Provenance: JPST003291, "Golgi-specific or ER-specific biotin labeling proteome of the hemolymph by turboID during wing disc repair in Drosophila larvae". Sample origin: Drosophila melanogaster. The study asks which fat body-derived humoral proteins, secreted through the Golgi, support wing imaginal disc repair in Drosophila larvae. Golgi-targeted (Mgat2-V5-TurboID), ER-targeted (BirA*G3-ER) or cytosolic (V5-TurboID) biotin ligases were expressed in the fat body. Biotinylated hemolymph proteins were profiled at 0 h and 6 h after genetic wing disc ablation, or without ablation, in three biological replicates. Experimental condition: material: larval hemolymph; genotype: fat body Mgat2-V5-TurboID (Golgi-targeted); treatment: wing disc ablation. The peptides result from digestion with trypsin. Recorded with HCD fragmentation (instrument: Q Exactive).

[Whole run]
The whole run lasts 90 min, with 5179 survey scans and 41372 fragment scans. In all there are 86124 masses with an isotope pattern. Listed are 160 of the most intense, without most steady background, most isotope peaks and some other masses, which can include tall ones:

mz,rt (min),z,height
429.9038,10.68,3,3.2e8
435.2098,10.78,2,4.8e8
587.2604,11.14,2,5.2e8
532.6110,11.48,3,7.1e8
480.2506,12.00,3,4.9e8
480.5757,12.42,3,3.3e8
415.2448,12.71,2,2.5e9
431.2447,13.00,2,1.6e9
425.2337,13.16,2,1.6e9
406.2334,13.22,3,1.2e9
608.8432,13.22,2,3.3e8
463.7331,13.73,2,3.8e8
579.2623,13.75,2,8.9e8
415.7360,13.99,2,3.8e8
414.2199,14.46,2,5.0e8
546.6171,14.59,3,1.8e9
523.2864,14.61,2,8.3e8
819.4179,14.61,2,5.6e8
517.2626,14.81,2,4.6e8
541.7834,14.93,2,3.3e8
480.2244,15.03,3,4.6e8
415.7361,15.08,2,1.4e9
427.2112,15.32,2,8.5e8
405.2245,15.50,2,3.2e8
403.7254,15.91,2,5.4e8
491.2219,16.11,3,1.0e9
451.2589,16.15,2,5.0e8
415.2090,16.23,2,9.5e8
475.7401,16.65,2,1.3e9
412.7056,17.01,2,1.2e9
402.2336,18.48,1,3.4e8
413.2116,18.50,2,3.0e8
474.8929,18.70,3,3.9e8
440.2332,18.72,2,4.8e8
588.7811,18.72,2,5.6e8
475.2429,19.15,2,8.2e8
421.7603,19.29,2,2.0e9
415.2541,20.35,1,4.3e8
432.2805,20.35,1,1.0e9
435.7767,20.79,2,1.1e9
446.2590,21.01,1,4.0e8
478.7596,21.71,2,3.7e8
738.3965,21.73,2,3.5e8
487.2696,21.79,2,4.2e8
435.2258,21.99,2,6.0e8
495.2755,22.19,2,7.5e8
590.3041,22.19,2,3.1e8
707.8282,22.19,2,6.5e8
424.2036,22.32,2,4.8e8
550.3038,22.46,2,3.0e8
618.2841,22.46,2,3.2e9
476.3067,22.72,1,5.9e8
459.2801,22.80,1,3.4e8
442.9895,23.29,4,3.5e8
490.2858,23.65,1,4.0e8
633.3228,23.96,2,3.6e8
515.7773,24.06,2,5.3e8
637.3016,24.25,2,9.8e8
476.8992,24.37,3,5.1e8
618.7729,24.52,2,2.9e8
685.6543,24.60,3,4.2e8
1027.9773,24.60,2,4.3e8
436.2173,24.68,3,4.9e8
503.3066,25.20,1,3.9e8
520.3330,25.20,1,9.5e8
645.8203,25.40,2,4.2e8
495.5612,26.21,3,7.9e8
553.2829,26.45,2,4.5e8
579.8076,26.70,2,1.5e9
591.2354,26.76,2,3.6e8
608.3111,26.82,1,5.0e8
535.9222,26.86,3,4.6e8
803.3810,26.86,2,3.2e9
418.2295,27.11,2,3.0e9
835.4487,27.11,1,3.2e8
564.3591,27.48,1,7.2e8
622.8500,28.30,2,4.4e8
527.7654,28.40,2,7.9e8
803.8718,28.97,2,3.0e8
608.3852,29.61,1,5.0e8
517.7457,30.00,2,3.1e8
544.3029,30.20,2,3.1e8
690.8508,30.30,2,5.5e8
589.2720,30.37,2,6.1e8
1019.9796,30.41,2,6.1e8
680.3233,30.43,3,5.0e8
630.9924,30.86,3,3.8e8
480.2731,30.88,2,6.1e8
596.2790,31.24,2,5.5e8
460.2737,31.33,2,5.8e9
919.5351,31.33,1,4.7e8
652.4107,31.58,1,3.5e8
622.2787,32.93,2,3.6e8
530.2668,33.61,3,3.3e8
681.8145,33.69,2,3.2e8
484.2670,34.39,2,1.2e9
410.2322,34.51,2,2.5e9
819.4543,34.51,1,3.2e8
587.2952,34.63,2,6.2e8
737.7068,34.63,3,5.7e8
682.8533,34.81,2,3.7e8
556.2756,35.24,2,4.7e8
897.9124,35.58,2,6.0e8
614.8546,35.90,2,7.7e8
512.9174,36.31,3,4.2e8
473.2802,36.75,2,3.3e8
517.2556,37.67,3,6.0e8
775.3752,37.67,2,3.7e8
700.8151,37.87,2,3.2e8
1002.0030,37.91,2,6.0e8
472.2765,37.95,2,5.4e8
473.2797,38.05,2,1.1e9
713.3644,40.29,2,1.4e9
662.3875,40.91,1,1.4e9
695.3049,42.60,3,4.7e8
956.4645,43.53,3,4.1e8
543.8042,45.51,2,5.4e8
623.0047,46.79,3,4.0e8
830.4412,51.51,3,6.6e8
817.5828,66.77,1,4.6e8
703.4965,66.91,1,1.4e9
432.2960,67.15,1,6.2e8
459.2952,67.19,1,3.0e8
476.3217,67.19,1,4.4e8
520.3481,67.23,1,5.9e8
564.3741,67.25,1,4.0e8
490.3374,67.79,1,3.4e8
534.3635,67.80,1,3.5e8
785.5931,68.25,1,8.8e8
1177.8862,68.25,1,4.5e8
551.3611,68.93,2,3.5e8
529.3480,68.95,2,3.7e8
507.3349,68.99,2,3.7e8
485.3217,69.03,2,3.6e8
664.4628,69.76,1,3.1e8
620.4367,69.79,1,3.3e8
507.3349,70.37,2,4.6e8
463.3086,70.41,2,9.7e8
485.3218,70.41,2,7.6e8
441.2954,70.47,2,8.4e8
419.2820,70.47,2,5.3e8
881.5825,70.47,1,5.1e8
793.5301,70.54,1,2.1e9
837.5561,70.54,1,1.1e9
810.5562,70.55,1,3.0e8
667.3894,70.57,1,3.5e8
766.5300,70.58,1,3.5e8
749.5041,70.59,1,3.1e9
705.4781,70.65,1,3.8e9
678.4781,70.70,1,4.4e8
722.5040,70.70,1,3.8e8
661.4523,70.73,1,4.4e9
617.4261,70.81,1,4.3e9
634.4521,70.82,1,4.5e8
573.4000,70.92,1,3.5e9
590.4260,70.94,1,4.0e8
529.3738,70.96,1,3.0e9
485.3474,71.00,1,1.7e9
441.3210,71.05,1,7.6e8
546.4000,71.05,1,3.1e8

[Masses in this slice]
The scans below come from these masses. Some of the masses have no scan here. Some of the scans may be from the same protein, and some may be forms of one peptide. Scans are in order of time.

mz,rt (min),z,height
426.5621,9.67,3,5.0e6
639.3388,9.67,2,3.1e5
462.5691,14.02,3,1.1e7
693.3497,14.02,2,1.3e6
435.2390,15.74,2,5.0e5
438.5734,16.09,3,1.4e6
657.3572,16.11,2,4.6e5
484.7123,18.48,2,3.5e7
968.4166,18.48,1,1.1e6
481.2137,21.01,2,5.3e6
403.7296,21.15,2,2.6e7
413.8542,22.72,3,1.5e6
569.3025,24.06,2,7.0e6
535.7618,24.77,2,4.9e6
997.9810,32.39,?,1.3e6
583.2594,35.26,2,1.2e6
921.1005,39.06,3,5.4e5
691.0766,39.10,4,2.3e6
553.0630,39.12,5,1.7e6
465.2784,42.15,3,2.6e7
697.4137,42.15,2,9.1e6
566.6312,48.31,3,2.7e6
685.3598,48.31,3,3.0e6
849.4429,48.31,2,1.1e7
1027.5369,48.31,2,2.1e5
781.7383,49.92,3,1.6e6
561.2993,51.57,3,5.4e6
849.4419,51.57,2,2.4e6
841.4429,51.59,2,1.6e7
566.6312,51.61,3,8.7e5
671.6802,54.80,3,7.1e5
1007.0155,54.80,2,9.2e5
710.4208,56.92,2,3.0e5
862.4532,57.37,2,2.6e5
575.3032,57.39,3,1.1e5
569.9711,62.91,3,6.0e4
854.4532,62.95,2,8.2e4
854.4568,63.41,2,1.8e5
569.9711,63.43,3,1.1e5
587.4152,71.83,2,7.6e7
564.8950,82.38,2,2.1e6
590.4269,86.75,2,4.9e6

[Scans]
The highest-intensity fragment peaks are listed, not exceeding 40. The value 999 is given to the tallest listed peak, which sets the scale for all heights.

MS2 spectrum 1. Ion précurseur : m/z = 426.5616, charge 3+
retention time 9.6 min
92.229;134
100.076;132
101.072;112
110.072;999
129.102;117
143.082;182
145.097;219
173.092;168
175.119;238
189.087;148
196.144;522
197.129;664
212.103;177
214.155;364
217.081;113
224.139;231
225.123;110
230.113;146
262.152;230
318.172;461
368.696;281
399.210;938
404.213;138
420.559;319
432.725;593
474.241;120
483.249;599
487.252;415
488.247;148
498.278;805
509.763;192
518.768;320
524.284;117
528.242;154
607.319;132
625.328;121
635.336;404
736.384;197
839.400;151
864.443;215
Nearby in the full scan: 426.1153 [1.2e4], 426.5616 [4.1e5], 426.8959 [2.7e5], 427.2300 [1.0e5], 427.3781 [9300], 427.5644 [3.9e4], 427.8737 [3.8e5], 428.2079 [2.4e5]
First choice: QLATGATHVHSR
Confidence: almost certain, 99%
Source protein: Ferritin light chain (Fer2LCH, Q9VA83)
What each peak is: immonium H at 110.072 | y3 at 399.210 | y4 at 498.278 | y9 2+ at 483.249 | y8 2+ at 432.725 | y5 2+ at 318.172 | y5 at 635.336 | a2 at 214.155 | y10 2+ at 518.768 | parent-H2O 3+ at 420.559 | y6 2+ at 368.696 | y1 at 175.119 | b2-H2O at 224.139 | y2 at 262.152 | int. AT-CO at 145.097 | y8 at 864.443 | y6 at 736.384 | y10-H2O 2+ at 509.763 | int. ATG-H2O at 212.103 | int. AT at 173.092 | int. ATG at 230.113 | y7 2+ at 404.213 | b7-H2O at 625.328 | y9-H2O 2+ at 474.241 | b6-H2O at 524.284 | a1 at 101.072 | b2-NH3 at 225.123

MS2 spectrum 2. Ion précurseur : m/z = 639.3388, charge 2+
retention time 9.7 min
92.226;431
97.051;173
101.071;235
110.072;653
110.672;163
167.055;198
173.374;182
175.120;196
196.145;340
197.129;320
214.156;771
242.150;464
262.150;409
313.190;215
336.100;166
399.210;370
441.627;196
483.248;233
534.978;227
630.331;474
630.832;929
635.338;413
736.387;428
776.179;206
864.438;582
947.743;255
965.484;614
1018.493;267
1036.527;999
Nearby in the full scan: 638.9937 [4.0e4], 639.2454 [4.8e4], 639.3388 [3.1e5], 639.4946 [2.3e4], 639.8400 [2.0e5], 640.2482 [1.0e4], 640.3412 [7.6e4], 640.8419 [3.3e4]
Same neutral mass as scan 1, in a different charge state and at about the same time. Recurring here: scan 1's y1, y2, y3, y5, y6, y8 and y9 2+.
First choice: QLATGATHVHSR
Confidence: almost certain, 99%
Source protein: Ferritin light chain (Fer2LCH, Q9VA83)
What each peak is: y10 at 1036.527 | parent-NH3 2+ at 630.832 | a2 at 214.156 | immonium H at 110.072 | y9 at 965.484 | y8 at 864.438 | parent-H2O 2+ at 630.331 | b2 at 242.150 | y6 at 736.387 | y5 at 635.338 | y2 at 262.150 | y3 at 399.210 | a1 at 101.071 | y9 2+ at 483.248 | b3 at 313.190 | y1 at 175.120

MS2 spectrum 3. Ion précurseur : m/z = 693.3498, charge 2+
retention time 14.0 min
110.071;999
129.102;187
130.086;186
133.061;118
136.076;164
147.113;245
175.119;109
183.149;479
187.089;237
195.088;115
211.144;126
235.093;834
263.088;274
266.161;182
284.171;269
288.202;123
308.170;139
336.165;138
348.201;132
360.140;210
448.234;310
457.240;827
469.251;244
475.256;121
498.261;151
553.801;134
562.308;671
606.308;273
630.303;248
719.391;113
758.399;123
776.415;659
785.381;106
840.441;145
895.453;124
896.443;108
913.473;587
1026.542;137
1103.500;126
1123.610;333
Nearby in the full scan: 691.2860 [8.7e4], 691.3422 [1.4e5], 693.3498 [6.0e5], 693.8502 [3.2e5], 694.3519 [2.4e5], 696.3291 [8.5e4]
First choice: C[+45.9877]LPIHGLHGQHK
Confidence: highly likely, 90%
Source protein: Apolipophorins (apolpp, Q9V496)
What each peak is: immonium H at 110.071 | a2 at 235.093 | y8 2+ at 457.240 | y10 2+ at 562.308 | y7 at 776.415 | y8 at 913.473 | int. LP-CO at 183.149 | y10 at 1123.610 | b2 at 263.088 | y5 at 606.308 | y2 at 284.171 | y1 at 147.113 | y4 at 469.251 | b3 at 360.140 | y1-H2O at 129.102 | y1-NH3 at 130.086 | y2-H2O at 266.161 | int. IHG at 308.170 | y10-NH3 2+ at 553.801 | int. PIH at 348.201 | int. LP at 211.144 | int. HG at 195.088 | y6 at 719.391 | y8-NH3 at 896.443

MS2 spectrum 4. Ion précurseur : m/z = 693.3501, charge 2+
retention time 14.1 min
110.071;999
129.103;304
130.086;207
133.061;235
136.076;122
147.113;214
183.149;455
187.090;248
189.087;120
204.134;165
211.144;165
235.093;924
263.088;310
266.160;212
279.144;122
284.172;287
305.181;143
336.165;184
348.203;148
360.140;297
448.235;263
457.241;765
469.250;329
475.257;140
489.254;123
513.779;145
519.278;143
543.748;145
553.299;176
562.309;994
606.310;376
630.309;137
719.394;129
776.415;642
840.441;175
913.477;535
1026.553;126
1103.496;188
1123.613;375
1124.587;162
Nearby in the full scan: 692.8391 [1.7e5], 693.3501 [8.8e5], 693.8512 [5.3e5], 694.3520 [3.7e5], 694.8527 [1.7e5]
Same precursor as scan 3 and at about the same time. Shared peaks include scan 3's y4, y5, y6, y7, y8, y8 2+, y10 and y10 2+.
First choice: C[+45.9877]LPIHGLHGQHK
Confidence: highly likely, 90%
Source protein: Apolipophorins (apolpp, Q9V496)
What each peak is: immonium H at 110.071 | y10 2+ at 562.309 | a2 at 235.093 | y8 2+ at 457.241 | y7 at 776.415 | y8 at 913.477 | int. LP-CO at 183.149 | y5 at 606.310 | y10 at 1123.613 | y4 at 469.250 | b2 at 263.088 | y1-H2O at 129.103 | b3 at 360.140 | y2 at 284.172 | y1 at 147.113 | y2-H2O at 266.160 | y1-NH3 at 130.086 | int. LP at 211.144 | int. PIH at 348.203 | y9 2+ at 513.779 | y6 at 719.394 | y9 at 1026.553

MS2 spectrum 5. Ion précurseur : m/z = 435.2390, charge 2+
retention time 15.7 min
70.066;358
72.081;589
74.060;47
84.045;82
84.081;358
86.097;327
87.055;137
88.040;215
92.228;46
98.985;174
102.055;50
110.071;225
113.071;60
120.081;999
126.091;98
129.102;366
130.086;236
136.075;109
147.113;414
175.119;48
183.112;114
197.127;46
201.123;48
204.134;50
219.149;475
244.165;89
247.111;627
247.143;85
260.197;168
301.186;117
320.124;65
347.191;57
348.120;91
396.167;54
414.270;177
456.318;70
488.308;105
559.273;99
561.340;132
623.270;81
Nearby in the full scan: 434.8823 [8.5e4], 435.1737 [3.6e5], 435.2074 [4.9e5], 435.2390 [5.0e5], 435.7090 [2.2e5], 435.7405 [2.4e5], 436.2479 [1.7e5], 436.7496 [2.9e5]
First choice: QETPLGPK
Confidence: less likely, 35%
Other contenders: KPAPEEAK (less likely, 20%)
More than one peptide fits the precursor and some of the fragments.
What each peak is (first sequence): y1 at 147.113 | y1-H2O at 129.102 | immonium K-NH3 at 84.081 | immonium P at 70.066 | immonium L/I at 86.097 | y1-NH3 at 130.086 | y4 at 414.270 | y3 at 301.186 | y2 at 244.165 | immonium E-H2O at 84.045 | immonium E at 102.055 | immonium T at 74.060

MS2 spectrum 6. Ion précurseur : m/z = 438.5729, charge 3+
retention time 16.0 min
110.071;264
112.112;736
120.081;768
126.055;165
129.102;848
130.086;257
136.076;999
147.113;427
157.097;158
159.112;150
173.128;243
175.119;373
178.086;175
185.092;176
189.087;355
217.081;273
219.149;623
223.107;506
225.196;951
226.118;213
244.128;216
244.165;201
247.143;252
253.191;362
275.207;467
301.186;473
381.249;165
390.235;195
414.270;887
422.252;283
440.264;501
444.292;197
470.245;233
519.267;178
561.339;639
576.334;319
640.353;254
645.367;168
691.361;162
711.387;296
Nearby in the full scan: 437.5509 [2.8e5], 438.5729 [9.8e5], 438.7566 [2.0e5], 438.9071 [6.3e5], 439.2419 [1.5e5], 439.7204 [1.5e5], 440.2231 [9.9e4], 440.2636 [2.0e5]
First choice: HADFKGPFLGPK
Confidence: highly likely, 85%
What each peak is: y4 at 414.270 | y1-H2O at 129.102 | immonium F at 120.081 | y5 at 561.339 | y3 at 301.186 | y1 at 147.113 | y8 2+ at 422.252 | immonium H at 110.071 | y1-NH3 at 130.086 | y2 at 244.165

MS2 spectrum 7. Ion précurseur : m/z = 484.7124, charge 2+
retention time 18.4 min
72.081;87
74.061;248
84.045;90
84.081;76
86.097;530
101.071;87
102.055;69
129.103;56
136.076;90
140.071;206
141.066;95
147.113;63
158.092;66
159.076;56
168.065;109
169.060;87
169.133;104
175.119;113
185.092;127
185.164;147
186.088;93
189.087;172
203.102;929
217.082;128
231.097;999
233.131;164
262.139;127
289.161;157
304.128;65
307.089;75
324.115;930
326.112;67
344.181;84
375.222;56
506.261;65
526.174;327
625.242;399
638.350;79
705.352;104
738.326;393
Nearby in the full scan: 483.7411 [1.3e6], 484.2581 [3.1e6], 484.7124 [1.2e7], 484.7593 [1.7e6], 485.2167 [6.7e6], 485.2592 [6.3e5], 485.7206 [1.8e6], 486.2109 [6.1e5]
First choice: TEIVSDC[+45.9877]R
Confidence: highly likely, 90%
Source protein: Apolipophorins (apolpp, Q9V496)
What each peak is: b2 at 231.097 | y2 at 324.115 | a2 at 203.102 | immonium L/I at 86.097 | y5 at 625.242 | y6 at 738.326 | y4 at 526.174 | a1 at 74.061 | y1 at 175.119 | immonium E-H2O at 84.045 | immonium V at 72.081 | b3 at 344.181 | y2-NH3 at 307.089 | immonium E at 102.055 | y1-NH3 at 158.092

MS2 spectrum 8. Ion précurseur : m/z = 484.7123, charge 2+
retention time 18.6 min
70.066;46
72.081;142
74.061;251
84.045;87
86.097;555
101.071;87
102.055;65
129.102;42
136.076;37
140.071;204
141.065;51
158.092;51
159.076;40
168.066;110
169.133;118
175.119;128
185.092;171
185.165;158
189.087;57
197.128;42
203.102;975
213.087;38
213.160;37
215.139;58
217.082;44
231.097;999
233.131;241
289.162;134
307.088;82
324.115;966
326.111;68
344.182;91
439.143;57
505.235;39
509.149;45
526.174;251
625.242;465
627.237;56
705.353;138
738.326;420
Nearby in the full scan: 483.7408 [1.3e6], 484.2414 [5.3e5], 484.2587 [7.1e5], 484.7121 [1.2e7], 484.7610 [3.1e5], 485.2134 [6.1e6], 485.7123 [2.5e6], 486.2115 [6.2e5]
Same precursor as scan 7 and at about the same time. Shared peaks include that scan's b2, b3, y1, y2, y4, y5 and y6.
First choice: TEIVSDC[+45.9877]R
Confidence: highly likely, 90%
Source protein: Apolipophorins (apolpp, Q9V496)
What each peak is: b2 at 231.097 | a2 at 203.102 | y2 at 324.115 | immonium L/I at 86.097 | y5 at 625.242 | y6 at 738.326 | y4 at 526.174 | a1 at 74.061 | int. IV-CO at 185.165 | immonium V at 72.081 | y1 at 175.119 | b3 at 344.182 | immonium E-H2O at 84.045 | y2-NH3 at 307.088 | immonium E at 102.055 | y3 at 439.143 | y1-NH3 at 158.092 | y4-NH3 at 509.149 | b2-H2O at 213.087 | int. IV at 213.160

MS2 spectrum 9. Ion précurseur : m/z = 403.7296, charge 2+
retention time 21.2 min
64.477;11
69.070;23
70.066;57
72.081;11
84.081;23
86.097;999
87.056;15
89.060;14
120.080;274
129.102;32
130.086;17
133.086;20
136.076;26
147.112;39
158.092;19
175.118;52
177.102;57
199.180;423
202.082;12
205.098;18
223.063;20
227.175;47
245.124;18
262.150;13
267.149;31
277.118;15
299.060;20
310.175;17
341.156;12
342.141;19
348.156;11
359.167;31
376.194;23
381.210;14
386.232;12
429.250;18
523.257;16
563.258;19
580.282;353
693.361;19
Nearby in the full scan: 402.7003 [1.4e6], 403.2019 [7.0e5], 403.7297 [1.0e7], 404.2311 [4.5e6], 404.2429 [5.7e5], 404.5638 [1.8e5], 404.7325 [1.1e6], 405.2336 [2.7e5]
First choice: LIGFNSR
Confidence: almost certain, 99%
Source protein: Apolipophorins (apolpp, Q9V496)
What each peak is: immonium L/I at 86.097 | a2 at 199.180 | y5 at 580.282 | immonium F at 120.080 | int. GF-CO at 177.102 | y1 at 175.118 | b2 at 227.175 | y3-NH3 at 359.167 | y3 at 376.194 | y1-NH3 at 158.092 | y6 at 693.361 | y5-NH3 at 563.258 | y2-NH3 at 245.124 | int. GF at 205.098 | y4 at 523.257 | immonium N at 87.056 | y2 at 262.150 | int. NS at 202.082

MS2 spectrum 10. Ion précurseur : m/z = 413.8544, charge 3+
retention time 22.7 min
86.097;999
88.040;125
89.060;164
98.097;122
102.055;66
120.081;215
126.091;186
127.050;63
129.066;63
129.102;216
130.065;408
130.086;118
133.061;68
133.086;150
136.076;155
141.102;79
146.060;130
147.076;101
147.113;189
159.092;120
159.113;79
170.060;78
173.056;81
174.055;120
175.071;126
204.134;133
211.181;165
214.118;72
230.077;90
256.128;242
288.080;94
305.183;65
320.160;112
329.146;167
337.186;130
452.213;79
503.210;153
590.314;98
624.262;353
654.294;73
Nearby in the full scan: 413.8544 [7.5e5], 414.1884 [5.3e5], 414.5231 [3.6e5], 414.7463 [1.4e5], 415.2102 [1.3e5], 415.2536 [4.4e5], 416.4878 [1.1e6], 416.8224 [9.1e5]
First choice: unidentified

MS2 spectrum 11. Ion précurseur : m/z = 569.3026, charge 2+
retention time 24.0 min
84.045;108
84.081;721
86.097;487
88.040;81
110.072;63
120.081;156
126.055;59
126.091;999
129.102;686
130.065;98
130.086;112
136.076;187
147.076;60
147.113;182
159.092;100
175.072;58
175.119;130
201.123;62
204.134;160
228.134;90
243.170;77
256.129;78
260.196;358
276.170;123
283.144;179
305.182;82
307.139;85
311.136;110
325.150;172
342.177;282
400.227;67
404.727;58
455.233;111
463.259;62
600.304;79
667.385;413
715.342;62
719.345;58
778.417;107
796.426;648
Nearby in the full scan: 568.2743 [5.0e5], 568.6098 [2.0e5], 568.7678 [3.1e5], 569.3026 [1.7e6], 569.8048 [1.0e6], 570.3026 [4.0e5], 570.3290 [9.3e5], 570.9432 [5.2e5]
First choice: unassigned

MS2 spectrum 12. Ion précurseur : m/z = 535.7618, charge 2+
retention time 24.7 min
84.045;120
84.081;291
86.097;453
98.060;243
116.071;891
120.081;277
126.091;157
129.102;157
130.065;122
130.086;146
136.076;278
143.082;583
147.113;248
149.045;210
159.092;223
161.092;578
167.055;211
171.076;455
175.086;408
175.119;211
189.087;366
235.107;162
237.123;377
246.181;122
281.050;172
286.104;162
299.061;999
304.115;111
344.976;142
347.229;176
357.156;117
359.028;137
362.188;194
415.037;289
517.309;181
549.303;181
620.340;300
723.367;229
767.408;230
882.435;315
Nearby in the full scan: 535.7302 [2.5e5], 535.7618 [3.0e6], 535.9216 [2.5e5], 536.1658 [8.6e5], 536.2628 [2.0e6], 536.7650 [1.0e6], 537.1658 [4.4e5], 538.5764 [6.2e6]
First choice: unassigned

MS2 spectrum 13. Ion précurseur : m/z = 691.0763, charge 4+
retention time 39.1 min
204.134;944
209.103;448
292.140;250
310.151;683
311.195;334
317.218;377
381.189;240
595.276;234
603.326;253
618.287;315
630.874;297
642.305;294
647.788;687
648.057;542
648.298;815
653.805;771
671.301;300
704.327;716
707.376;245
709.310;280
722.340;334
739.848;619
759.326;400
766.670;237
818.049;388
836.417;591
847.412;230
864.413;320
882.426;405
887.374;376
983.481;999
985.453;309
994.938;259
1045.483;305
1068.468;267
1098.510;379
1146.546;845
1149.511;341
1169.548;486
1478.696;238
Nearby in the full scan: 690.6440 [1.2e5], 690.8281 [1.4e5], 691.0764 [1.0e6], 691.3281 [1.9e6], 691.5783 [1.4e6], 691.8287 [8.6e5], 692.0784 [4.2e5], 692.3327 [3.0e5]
First choice: ATHATDAERDPELAHYFEENFLGK
Confidence: almost certain, 99%
Source protein: Ferritin light chain (Fer2LCH, Q9VA83)
What each peak is: y8 at 983.481 | y2 at 204.134 | y9 at 1146.546 | b13 2+ at 704.327 | b12 2+ at 647.788 | b3 at 310.151 | b14 2+ at 739.848 | y7 at 836.417 | y22 4+ at 648.057 | int. HA at 209.103 | y21 3+ at 818.049 | y3 at 317.218 | b20 2+ at 1149.511 | y18 3+ at 722.340 | y10 2+ at 642.305 | b10 at 1068.468 | b3-H2O at 292.140 | y6 at 707.376 | b4 at 381.189 | b14 at 1478.696 | b20 3+ at 766.670 | y14 2+ at 847.412

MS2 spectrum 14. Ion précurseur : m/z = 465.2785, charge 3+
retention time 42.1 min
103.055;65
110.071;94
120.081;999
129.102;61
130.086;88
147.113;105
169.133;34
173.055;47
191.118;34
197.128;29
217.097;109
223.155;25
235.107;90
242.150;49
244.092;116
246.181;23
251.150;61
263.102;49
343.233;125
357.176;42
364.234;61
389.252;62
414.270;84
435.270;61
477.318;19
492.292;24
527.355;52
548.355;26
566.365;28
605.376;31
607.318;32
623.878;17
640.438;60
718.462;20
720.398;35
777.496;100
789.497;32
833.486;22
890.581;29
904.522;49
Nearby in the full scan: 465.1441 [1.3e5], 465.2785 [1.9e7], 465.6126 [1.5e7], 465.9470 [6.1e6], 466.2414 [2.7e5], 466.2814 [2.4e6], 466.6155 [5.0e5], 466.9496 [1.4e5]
First choice: FDGALIHLIAPVK
Confidence: almost certain, 99%
Source protein: Apolipophorins (apolpp, Q9V496)
What each peak is: immonium F at 120.081 | y3 at 343.233 | int. DGA at 244.092 | y1 at 147.113 | y7 at 777.496 | immonium H at 110.071 | a2 at 235.107 | y1-NH3 at 130.086 | y4 at 414.270 | y7 2+ at 389.252 | y1-H2O at 129.102 | int. ALIH at 435.270 | int. IH at 251.150 | int. LIH at 364.234 | y6 at 640.438 | y5 at 527.355 | int. GAL at 242.150 | b2 at 263.102 | int. DG at 173.055 | int. DGAL at 357.176 | int. PV-CO at 169.133 | y8 at 890.581 | int. PV at 197.128 | y11 2+ at 566.365 | int. IH-CO at 223.155 | y2 at 246.181 | int. LIHL at 477.318 | y12 2+ at 623.878

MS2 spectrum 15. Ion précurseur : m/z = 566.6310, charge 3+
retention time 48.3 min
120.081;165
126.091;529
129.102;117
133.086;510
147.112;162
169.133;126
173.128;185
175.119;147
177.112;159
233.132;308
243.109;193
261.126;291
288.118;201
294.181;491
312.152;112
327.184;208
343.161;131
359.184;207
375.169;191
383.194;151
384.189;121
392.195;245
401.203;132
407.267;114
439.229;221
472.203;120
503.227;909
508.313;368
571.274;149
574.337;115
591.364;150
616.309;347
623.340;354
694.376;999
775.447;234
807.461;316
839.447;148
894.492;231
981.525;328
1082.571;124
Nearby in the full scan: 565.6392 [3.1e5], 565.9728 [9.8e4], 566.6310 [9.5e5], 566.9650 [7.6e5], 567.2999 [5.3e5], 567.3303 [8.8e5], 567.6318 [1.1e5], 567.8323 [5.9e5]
First choice: M(ox)LNQITSSLADTLFK
Confidence: almost certain, 99%
Source protein: Apolipophorins (apolpp, Q9V496)
What each peak is: y6 at 694.376 | b4 at 503.227 | y2 at 294.181 | y4 at 508.313 | y5 at 623.340 | b5 at 616.309 | y9 at 981.525 | y7 at 807.461 | a2 at 233.132 | b2 at 261.126 | y8 at 894.492 | b4-CH4SO at 439.229 | int. ADT at 288.118 | int. NQ at 243.109 | b3 at 375.169 | immonium F at 120.081 | y1 at 147.112 | int. LADT at 401.203 | y10 at 1082.571 | y1-H2O at 129.102 | y3 at 407.267

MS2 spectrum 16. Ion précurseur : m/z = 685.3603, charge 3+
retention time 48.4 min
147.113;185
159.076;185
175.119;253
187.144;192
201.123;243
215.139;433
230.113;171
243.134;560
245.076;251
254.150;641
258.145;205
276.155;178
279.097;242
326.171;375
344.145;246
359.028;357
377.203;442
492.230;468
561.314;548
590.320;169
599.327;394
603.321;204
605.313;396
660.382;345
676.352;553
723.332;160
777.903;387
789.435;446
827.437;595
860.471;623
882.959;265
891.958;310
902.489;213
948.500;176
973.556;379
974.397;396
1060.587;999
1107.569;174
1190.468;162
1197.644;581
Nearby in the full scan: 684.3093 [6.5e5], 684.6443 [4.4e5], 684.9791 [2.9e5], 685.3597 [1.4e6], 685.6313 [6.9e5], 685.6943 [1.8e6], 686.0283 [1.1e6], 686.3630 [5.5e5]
First choice: GTLEVDELHSLALALDTEK
Confidence: almost certain, 99%
Source protein: Ferritin light chain (Fer2LCH, Q9VA83)
What each peak is: y10 at 1060.587 | b3-H2O at 254.150 | y8 at 860.471 | y15 2+ at 827.437 | y11 at 1197.644 | int. LE at 243.134 | y6 at 676.352 | y4 at 492.230 | y7 at 789.435 | y3 at 377.203 | int. TL at 215.139 | y5 at 605.313 | y11 2+ at 599.327 | y14 2+ at 777.903 | y9 at 973.556 | y16 2+ at 891.958 | y16-H2O 2+ at 882.959 | int. DE at 245.076 | int. EVD at 344.145 | int. SL at 201.123 | y2-H2O at 258.145 | int. TL-CO at 187.144 | b2 at 159.076 | y1 at 147.113 | y2 at 276.155 | y17 2+ at 948.500 | y11-H2O 2+ at 590.320

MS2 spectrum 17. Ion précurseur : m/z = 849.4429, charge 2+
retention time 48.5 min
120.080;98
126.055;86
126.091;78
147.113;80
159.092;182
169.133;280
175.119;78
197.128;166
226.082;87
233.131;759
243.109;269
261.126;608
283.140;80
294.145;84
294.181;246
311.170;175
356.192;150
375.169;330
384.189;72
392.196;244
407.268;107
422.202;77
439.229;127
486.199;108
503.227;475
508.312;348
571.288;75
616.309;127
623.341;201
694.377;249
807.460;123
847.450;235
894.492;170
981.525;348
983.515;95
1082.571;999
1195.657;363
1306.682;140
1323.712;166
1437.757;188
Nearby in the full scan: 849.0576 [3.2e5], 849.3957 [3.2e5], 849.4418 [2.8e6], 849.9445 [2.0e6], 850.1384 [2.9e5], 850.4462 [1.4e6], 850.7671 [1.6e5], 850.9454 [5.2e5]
Same neutral mass as scan 15, in a different charge state and at about the same time. Recurring here: scan 15's y3, y4, y5, y6, y7, y8, y9 and y10.
First choice: M(ox)LNQITSSLADTLFK
Confidence: almost certain, 99%
Source protein: Apolipophorins (apolpp, Q9V496)
What each peak is: y10 at 1082.571 | a2 at 233.131 | b2 at 261.126 | b4 at 503.227 | y11 at 1195.657 | y4 at 508.312 | y9 at 981.525 | b3 at 375.169 | int. NQ at 243.109 | y6 at 694.377 | y2 at 294.181 | y5 at 623.341 | y13 at 1437.757 | b3-CH4SO at 311.170 | y8 at 894.492 | y12 at 1323.712 | b2-CH4SO at 197.128 | int. LNQ at 356.192 | y12-NH3 at 1306.682 | b5 at 616.309 | b4-CH4SO at 439.229 | y7 at 807.460 | b4-NH3 at 486.199 | y3 at 407.268 | immonium F at 120.080 | y1 at 147.113

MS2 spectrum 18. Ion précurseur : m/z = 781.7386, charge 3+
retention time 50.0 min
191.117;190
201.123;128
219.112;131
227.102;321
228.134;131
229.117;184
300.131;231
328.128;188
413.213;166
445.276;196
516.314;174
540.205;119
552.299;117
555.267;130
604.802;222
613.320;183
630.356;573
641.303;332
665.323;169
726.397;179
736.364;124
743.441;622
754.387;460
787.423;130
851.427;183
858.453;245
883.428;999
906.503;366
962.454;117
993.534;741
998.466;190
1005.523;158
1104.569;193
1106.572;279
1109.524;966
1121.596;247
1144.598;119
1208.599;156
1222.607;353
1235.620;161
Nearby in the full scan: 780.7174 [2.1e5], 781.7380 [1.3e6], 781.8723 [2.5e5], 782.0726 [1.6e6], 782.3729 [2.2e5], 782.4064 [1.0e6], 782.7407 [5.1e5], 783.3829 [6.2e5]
First choice: FAGIDHIEPEIQSYINANLAK
Confidence: almost certain, 99%
Source protein: Ferritin light chain (Fer2LCH, Q9VA83)
What each peak is: b8 at 883.428 | b10 at 1109.524 | y9 at 993.534 | y7 at 743.441 | y6 at 630.356 | b7 at 754.387 | y8 at 906.503 | b11 at 1222.607 | b6 at 641.303 | int. EP at 227.102 | y10 at 1121.596 | int. NAN at 300.131 | y4 at 445.276 | y10-NH3 at 1104.569 | a2 at 191.117 | b18-NH3 2+ at 998.466 | int. ID at 229.117 | a7 at 726.397 | y5 at 516.314 | int. INAN at 413.213 | b2 at 219.112 | int. IN at 228.134 | b10 2+ at 555.267 | y2-NH3 at 201.123 | y10-H2O 2+ at 552.299

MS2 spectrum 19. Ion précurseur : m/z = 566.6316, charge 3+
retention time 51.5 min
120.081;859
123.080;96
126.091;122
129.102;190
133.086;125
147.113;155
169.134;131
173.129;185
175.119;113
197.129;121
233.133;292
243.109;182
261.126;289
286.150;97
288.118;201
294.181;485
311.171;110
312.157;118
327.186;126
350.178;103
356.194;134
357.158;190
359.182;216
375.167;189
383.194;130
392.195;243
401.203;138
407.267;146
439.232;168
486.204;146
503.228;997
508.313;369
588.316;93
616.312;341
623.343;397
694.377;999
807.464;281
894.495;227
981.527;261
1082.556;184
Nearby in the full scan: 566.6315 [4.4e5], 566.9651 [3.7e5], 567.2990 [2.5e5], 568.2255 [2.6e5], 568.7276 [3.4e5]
Same neutral mass as scan 17, at another charge, but 3 min later. Shared peaks include scan 17's y2, y3, y4, y5, y6, y7, y8 and y9.
First choice: M(ox)LNQITSSLADTLFK
Confidence: almost certain, 99%
Source protein: Apolipophorins (apolpp, Q9V496)
What each peak is: y6 at 694.377 | b4 at 503.228 | immonium F at 120.081 | y2 at 294.181 | y5 at 623.343 | y4 at 508.313 | b5 at 616.312 | a2 at 233.133 | b2 at 261.126 | y7 at 807.464 | y9 at 981.527 | y8 at 894.495 | int. ADT at 288.118 | y1-H2O at 129.102 | b3-H2O at 357.158 | b3 at 375.167 | int. NQ at 243.109 | y8-NH3 2+ at 439.232 | y1 at 147.113 | y3 at 407.267 | b4-NH3 at 486.204 | int. LADT at 401.203 | int. LNQ at 356.194 | b2-CH4SO at 197.129 | b3-CH4SO at 311.171 | a5 at 588.316

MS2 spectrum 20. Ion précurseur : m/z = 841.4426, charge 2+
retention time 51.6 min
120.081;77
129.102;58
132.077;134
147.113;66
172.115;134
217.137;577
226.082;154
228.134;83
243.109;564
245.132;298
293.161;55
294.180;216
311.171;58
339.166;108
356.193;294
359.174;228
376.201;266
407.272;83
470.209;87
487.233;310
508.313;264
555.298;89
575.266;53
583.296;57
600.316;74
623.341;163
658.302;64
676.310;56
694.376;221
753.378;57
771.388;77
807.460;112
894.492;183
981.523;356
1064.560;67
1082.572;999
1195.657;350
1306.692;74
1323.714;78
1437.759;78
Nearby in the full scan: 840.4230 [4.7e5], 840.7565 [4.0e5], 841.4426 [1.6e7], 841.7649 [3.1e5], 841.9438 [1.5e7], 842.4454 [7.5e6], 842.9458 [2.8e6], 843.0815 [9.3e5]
Against scan 15, the neutral mass is about 16.00 Da lighter. The peaks in common include scan 15's y2, y4, y5, y6, y7, y8, y9 and y10. Moved by the same mass: scan 15's b2 to 245.132, b3 to 359.174, b4 to 487.233, b5 to 600.316.
First choice: MLNQITSSLADTLFK
Confidence: almost certain, 99%
Source protein: Apolipophorins (apolpp, Q9V496)
What each peak is: y10 at 1082.572 | a2 at 217.137 | int. NQ at 243.109 | y9 at 981.523 | y11 at 1195.657 | b4 at 487.233 | b2 at 245.132 | int. LNQ at 356.193 | y4 at 508.313 | b3 at 359.174 | y6 at 694.376 | y2 at 294.180 | y8 at 894.492 | y5 at 623.341 | y7 at 807.460 | b4-NH3 at 470.209 | int. LN at 228.134 | y12 at 1323.714 | y13 at 1437.759 | immonium F at 120.081 | b5 at 600.316 | y12-NH3 at 1306.692 | y10-H2O at 1064.560 | y1 at 147.113 | y1-H2O at 129.102 | b5-NH3 at 583.296

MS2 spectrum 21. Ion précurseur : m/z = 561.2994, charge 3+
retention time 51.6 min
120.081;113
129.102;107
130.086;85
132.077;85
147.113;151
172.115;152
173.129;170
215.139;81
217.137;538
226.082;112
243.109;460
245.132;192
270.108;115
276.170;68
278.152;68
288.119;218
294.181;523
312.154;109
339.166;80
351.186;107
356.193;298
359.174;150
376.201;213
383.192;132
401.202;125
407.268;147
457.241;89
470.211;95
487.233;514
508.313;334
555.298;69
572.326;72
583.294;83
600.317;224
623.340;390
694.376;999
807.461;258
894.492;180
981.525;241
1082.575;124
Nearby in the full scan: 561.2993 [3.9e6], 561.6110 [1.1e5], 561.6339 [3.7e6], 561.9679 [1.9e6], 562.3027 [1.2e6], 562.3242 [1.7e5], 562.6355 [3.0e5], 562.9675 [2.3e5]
Same neutral mass as scan 20, in a different charge state and at about the same time. Recurring here: that scan's y2, y4, y5, y6, y7, y8, y9 and y10.
First choice: MLNQITSSLADTLFK
Confidence: almost certain, 99%
Source protein: Apolipophorins (apolpp, Q9V496)
What each peak is: y6 at 694.376 | a2 at 217.137 | y2 at 294.181 | b4 at 487.233 | int. NQ at 243.109 | y5 at 623.340 | y4 at 508.313 | int. LNQ at 356.193 | y7 at 807.461 | y9 at 981.525 | b5 at 600.317 | int. ADT at 288.119 | b2 at 245.132 | y8 at 894.492 | y1 at 147.113 | b3 at 359.174 | y3 at 407.268 | int. LADT at 401.202 | y10 at 1082.575 | int. ADT-H2O at 270.108 | immonium F at 120.081 | y1-H2O at 129.102 | b4-NH3 at 470.211 | int. NQIT at 457.241 | y1-NH3 at 130.086 | b5-NH3 at 583.294 | int. IT at 215.139 | a5 at 572.326 | parent-H2O 3+ at 555.298 | y2-H2O at 276.170

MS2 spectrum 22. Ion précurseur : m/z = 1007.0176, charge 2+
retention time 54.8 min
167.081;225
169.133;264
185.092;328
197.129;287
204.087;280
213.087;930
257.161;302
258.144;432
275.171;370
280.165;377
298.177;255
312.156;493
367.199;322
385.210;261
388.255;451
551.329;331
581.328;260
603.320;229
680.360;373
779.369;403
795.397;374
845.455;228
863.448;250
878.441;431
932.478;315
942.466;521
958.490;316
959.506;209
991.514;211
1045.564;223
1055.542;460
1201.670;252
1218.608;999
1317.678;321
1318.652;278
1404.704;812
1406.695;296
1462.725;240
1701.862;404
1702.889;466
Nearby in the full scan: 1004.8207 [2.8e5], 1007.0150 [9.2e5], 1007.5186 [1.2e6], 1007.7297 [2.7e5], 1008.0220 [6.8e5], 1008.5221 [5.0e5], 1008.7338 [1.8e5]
First choice: VPDPSLSVYLFDEYLQK
Confidence: almost certain, 99%
Source protein: Ferritin light chain (Fer2LCH, Q9VA83)
What each peak is: y9 at 1218.608 | int. PD at 213.087 | y11 at 1404.704 | y7 at 942.466 | b3 at 312.156 | y8 at 1055.542 | y3 at 388.255 | y2-NH3 at 258.144 | y14 at 1701.862 | int. PSL-H2O at 280.165 | y6 at 795.397 | y5 at 680.360 | y2 at 275.171 | y4 at 551.329 | int. PS at 185.092 | y10 at 1317.678 | b9 at 958.490 | y2-H2O at 257.161 | b2 at 197.129 | a2 at 169.133 | int. PSLS at 385.210 | int. PSL at 298.177 | b13 at 1462.725 | int. PS-H2O at 167.081

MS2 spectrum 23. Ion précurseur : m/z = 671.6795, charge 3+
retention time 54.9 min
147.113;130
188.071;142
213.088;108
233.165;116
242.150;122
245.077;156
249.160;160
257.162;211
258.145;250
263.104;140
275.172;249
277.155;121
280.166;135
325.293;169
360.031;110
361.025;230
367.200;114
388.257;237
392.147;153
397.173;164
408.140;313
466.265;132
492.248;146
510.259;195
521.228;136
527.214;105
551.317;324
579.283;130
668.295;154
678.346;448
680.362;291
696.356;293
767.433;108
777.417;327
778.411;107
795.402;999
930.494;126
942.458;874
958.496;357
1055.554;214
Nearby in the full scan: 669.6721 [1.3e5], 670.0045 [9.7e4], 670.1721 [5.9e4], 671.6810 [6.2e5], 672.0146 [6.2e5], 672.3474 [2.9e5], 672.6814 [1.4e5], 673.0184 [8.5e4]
Same neutral mass as scan 22, at another charge and at about the same time. The peaks in common include scan 22's b9, y2, y3, y4, y5, y6, y7 and y8.
First choice: VPDPSLSVYLFDEYLQK
Confidence: almost certain, 99%
Source protein: Ferritin light chain (Fer2LCH, Q9VA83)
What each peak is: y6 at 795.402 | y7 at 942.458 | b7-H2O at 678.346 | b9 at 958.496 | b8-H2O at 777.417 | y4 at 551.317 | int. DEY at 408.140 | b7 at 696.356 | y5 at 680.362 | y2-NH3 at 258.145 | y2 at 275.172 | y3 at 388.257 | y8 at 1055.554 | y2-H2O at 257.162 | int. PDPSL at 510.259 | int. PDPS at 397.173 | int. YL-CO at 249.160 | int. DE at 245.077 | int. FDE at 392.147 | int. FD at 263.104 | int. DEYL at 521.228 | y1 at 147.113 | a9 at 930.494 | int. LQ at 242.150 | int. YL at 277.155 | int. PD at 213.088

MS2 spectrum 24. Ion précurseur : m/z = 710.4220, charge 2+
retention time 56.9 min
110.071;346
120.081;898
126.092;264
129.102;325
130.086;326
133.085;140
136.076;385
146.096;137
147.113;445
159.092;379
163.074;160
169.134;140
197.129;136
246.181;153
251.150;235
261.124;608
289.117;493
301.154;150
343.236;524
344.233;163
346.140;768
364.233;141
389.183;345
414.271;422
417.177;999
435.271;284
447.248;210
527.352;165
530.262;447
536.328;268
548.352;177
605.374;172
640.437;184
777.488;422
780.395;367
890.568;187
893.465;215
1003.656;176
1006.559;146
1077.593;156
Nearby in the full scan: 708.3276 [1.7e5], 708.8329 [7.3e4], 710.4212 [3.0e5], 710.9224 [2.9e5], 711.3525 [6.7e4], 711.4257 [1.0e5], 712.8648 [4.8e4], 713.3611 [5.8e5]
Against scan 14, the neutral mass is about 26.02 Da heavier. The peaks in common include that scan's y1, y2, y3, y4, y5, y6, y7 and y8. Shifted by that mass: that scan's b2 to 289.117.
First choice: (+26)-FDGALIHLIAPVK
Confidence: highly likely, 90%
Source protein: Apolipophorins (apolpp, Q9V496)
What each peak is: b4 at 417.177 | immonium F at 120.081 | b3 at 346.140 | a2 at 261.124 | y3 at 343.236 | b2 at 289.117 | b5 at 530.262 | y1 at 147.113 | y7 at 777.488 | y4 at 414.271 | b7 at 780.395 | immonium H at 110.071 | a4 at 389.183 | y1-NH3 at 130.086 | y1-H2O at 129.102 | int. ALIH at 435.271 | int. IH at 251.150 | b8 2+ at 447.248 | y8 at 890.568 | y6 at 640.437 | y9 at 1003.656 | y5 at 527.352 | b10 at 1077.593 | y2 at 246.181 | b9 at 1006.559 | int. LIH at 364.233 | int. PV-CO at 169.134 | a1 at 146.096 | int. PV at 197.129

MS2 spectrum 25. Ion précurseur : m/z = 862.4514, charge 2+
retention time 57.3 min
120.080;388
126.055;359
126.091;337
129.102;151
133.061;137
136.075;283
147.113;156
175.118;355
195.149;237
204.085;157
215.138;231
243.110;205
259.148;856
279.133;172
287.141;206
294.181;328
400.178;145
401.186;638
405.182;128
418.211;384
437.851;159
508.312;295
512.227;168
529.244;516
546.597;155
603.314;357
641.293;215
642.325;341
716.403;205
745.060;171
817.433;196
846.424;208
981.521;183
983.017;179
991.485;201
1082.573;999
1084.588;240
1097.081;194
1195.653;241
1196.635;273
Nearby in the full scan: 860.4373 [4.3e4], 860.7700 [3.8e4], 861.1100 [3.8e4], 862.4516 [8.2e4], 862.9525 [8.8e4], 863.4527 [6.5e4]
Compared with scan 19, the neutral mass is about 26.02 Da heavier. The peaks in common include scan 19's y1, y2, y4 and y9. Shifted by that mass: that scan's b2 to 287.141, b3 to 401.186, b4 to 529.244, b5 to 642.325.
First choice: (+26)-M(ox)LNQITSSLADTLFK
Confidence: highly likely, 85%
Source protein: Apolipophorins (apolpp, Q9V496)
What each peak is: y10 at 1082.573 | a2 at 259.148 | b3 at 401.186 | b4 at 529.244 | immonium F at 120.080 | b5 at 642.325 | y2 at 294.181 | y4 at 508.312 | y11 at 1195.653 | int. IT at 215.138 | b2 at 287.141 | int. NQ at 243.110 | y9 at 981.521 | y1 at 147.113 | y1-H2O at 129.102

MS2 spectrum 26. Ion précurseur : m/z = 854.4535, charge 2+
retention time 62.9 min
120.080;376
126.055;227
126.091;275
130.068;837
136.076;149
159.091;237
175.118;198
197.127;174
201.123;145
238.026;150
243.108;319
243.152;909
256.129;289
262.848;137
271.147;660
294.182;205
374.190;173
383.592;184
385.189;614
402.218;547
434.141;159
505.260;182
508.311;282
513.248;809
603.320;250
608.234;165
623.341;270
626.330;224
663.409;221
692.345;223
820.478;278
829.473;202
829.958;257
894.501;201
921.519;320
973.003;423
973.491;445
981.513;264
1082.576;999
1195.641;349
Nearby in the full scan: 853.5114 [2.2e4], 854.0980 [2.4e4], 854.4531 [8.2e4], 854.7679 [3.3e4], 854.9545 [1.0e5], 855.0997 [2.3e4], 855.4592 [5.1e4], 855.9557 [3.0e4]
Against scan 25, this peptide measures about 16.00 Da lighter. Shared peaks include scan 25's y2, y4, y9, y10 and y11. Shifted by that mass: that scan's b2 to 271.147, b3 to 385.189, b4 to 513.248, b5 to 626.330.
First choice: (+26)-MLNQITSSLADTLFK
Confidence: highly likely, 90%
Source protein: Apolipophorins (apolpp, Q9V496)
What each peak is: y10 at 1082.576 | a2 at 243.152 | a1 at 130.068 | b4 at 513.248 | b2 at 271.147 | b3 at 385.189 | immonium F at 120.080 | y11 at 1195.641 | int. NQ at 243.108 | y4 at 508.311 | y5 at 623.341 | y9 at 981.513 | b5 at 626.330 | y2 at 294.182 | y8 at 894.501 | int. SL at 201.123

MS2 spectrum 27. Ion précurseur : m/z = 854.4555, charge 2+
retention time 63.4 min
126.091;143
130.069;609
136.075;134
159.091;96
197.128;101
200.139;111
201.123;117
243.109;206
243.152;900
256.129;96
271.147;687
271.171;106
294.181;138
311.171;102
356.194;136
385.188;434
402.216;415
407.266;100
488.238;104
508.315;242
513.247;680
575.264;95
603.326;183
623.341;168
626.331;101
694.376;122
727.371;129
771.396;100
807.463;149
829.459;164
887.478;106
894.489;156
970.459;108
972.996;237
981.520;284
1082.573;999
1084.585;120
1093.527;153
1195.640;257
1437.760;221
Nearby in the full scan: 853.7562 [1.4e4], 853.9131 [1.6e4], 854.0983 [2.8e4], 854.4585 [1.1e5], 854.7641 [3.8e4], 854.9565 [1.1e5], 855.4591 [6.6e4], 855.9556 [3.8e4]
The same precursor as scan 26 and at about the same time. Shared peaks include scan 26's b5, y2, y4, y5, y8, y9, y10 and y11.
First choice: (+26)-MLNQITSSLADTLFK
Confidence: highly likely, 85%
Source protein: Apolipophorins (apolpp, Q9V496)
What each peak is: y10 at 1082.573 | a2 at 243.152 | b2 at 271.147 | b4 at 513.247 | a1 at 130.069 | b3 at 385.188 | y9 at 981.520 | y11 at 1195.640 | y4 at 508.315 | y13 at 1437.760 | int. NQ at 243.109 | y5 at 623.341 | y8 at 894.489 | y7 at 807.463 | y2 at 294.181 | int. LNQ at 356.194 | b6 at 727.371 | y6 at 694.376 | int. SL at 201.123 | b5 at 626.331 | y3 at 407.266

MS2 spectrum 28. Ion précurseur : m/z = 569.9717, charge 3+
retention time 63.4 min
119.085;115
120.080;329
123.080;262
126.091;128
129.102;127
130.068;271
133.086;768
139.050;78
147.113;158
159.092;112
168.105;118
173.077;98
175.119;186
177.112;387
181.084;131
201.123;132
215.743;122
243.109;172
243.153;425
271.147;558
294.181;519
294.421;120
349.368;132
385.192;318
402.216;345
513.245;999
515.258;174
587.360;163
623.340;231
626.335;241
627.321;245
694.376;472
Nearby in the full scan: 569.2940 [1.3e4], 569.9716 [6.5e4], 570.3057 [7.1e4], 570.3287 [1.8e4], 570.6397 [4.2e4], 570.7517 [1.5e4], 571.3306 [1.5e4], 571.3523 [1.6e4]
Same neutral mass as scan 26, in a different charge state and at about the same time. Recurring here: that scan's b2, b3, b4, b5, y2 and y5.
First choice: (+26)-MLNQITSSLADTLFK
Confidence: highly likely, 90%
Source protein: Apolipophorins (apolpp, Q9V496)
What each peak is: b4 at 513.245 | b2 at 271.147 | y2 at 294.181 | y6 at 694.376 | a2 at 243.153 | immonium F at 120.080 | b3 at 385.192 | a1 at 130.068 | b5 at 626.335 | y5 at 623.340 | int. NQ at 243.109 | y1 at 147.113 | int. SL at 201.123 | y1-H2O at 129.102

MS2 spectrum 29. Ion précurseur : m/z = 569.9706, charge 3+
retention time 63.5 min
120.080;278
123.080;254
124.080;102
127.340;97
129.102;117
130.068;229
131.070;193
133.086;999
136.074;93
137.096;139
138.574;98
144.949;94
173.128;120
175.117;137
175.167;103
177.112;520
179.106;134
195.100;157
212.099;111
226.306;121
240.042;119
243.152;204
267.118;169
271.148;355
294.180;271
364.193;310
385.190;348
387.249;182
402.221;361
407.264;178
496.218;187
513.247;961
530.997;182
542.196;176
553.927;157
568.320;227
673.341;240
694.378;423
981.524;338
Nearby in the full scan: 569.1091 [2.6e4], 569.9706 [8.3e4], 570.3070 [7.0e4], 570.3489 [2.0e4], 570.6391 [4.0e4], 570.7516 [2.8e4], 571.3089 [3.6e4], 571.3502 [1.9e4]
Same neutral mass as scan 26, in a different charge state. Shared peaks include that scan's b2, b3, b4, y2 and y9.
First choice: (+26)-MLNQITSSLADTLFK
Confidence: more likely than not, 80%
Source protein: Apolipophorins (apolpp, Q9V496), if the peptide is right
What each peak is: b4 at 513.247 | y6 at 694.378 | b2 at 271.148 | b3 at 385.190 | y9 at 981.524 | immonium F at 120.080 | y2 at 294.180 | a1 at 130.068 | a2 at 243.152 | b4-NH3 at 496.218 | y3 at 407.264 | y1-H2O at 129.102

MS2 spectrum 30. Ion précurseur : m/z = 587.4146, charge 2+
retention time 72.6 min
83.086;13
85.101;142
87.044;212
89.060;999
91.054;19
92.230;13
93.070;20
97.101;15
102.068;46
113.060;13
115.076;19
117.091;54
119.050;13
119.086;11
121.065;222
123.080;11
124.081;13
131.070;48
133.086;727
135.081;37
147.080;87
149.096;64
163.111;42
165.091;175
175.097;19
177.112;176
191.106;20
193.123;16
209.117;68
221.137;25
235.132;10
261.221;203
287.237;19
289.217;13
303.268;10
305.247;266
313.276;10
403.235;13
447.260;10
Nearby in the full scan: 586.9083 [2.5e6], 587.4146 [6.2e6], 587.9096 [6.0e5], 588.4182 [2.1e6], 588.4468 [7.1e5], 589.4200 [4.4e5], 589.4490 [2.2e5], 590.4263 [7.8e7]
First choice: none found

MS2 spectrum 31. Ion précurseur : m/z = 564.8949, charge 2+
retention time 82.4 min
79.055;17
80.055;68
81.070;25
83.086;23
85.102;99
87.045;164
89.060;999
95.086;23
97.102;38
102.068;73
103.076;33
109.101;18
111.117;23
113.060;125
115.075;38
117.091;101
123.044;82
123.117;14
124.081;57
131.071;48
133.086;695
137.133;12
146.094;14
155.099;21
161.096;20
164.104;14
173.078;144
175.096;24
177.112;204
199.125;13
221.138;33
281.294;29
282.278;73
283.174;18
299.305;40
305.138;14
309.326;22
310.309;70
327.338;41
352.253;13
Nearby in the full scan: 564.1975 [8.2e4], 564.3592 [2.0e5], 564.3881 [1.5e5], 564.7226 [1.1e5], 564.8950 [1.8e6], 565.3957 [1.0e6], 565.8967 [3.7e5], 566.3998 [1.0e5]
First choice: unassigned

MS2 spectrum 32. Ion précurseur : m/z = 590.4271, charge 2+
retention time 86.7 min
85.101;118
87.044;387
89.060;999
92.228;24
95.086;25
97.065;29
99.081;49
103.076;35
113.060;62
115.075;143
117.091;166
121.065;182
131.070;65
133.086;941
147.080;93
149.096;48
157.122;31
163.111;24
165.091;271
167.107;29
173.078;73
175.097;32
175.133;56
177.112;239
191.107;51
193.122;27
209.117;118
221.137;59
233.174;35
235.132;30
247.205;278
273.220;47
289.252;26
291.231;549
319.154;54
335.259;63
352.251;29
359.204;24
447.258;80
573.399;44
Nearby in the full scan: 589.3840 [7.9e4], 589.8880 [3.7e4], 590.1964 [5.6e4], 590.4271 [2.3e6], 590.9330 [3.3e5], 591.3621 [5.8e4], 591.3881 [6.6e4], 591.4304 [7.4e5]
First choice: unidentified

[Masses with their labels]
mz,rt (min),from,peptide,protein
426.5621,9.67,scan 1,QLATGATHVHSR,Fer2LCH
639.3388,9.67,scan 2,QLATGATHVHSR,Fer2LCH
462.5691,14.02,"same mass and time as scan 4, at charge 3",C[+45.9877]LPIHGLHGQHK,apolpp
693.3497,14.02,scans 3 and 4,C[+45.9877]LPIHGLHGQHK,apolpp
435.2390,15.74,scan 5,QETPLGPK (only a guess),-
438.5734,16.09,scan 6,HADFKGPFLGPK,-
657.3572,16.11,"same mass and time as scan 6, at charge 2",HADFKGPFLGPK,-
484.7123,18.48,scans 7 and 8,TEIVSDC[+45.9877]R,apolpp
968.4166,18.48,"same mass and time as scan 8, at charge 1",TEIVSDC[+45.9877]R,apolpp
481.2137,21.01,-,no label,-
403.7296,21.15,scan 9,LIGFNSR,apolpp
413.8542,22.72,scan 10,no label,-
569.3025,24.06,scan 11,no label,-
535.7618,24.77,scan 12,no label,-
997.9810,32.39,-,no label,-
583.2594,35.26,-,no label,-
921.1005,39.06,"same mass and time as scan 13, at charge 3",ATHATDAERDPELAHYFEENFLGK,Fer2LCH
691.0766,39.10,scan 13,ATHATDAERDPELAHYFEENFLGK,Fer2LCH
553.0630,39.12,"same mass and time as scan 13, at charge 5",ATHATDAERDPELAHYFEENFLGK,Fer2LCH
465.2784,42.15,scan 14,FDGALIHLIAPVK,apolpp
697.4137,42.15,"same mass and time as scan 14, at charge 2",FDGALIHLIAPVK,apolpp
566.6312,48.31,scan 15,M(ox)LNQITSSLADTLFK,apolpp
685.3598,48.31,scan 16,GTLEVDELHSLALALDTEK,Fer2LCH
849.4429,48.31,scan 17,M(ox)LNQITSSLADTLFK,apolpp
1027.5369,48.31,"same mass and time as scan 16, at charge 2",GTLEVDELHSLALALDTEK,Fer2LCH
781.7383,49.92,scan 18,FAGIDHIEPEIQSYINANLAK,Fer2LCH
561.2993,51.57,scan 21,MLNQITSSLADTLFK,apolpp
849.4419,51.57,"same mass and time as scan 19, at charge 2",M(ox)LNQITSSLADTLFK,apolpp
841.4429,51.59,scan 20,MLNQITSSLADTLFK,apolpp
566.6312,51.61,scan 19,M(ox)LNQITSSLADTLFK,apolpp
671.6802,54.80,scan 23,VPDPSLSVYLFDEYLQK,Fer2LCH
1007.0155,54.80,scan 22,VPDPSLSVYLFDEYLQK,Fer2LCH
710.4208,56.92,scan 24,(+26)-FDGALIHLIAPVK,apolpp
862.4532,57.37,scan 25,(+26)-M(ox)LNQITSSLADTLFK,apolpp
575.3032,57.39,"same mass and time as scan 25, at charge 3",(+26)-M(ox)LNQITSSLADTLFK,apolpp
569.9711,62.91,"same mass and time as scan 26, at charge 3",(+26)-MLNQITSSLADTLFK,apolpp
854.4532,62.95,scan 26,(+26)-MLNQITSSLADTLFK,apolpp
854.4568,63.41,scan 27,(+26)-MLNQITSSLADTLFK,apolpp
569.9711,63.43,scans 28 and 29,(+26)-MLNQITSSLADTLFK,apolpp
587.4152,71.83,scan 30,"probably a PEG-type polymer or detergent, one of a series 44.026 Da apart in neutral mass",-
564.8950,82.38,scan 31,no label,-
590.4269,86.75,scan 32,no label,-

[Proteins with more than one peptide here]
- Scans 1, 2, 13, 16, 18, 22 and 23: 5 peptides of Ferritin light chain (Fer2LCH, Q9VA83). These scans cover residues 48-68, 135-189 and 210-226 of its 227 residues.
- Scans 3, 4, 7, 8, 9, 14, 15, 17, 19, 20, 21, 24, 25, 26, 27 and 28: 5 peptides of Apolipophorins (apolpp, Q9V496). These scans cover residues 3219-3231, 3243-3249 and 3300-3334 of its 3351 residues. Scan 29 may belong here too.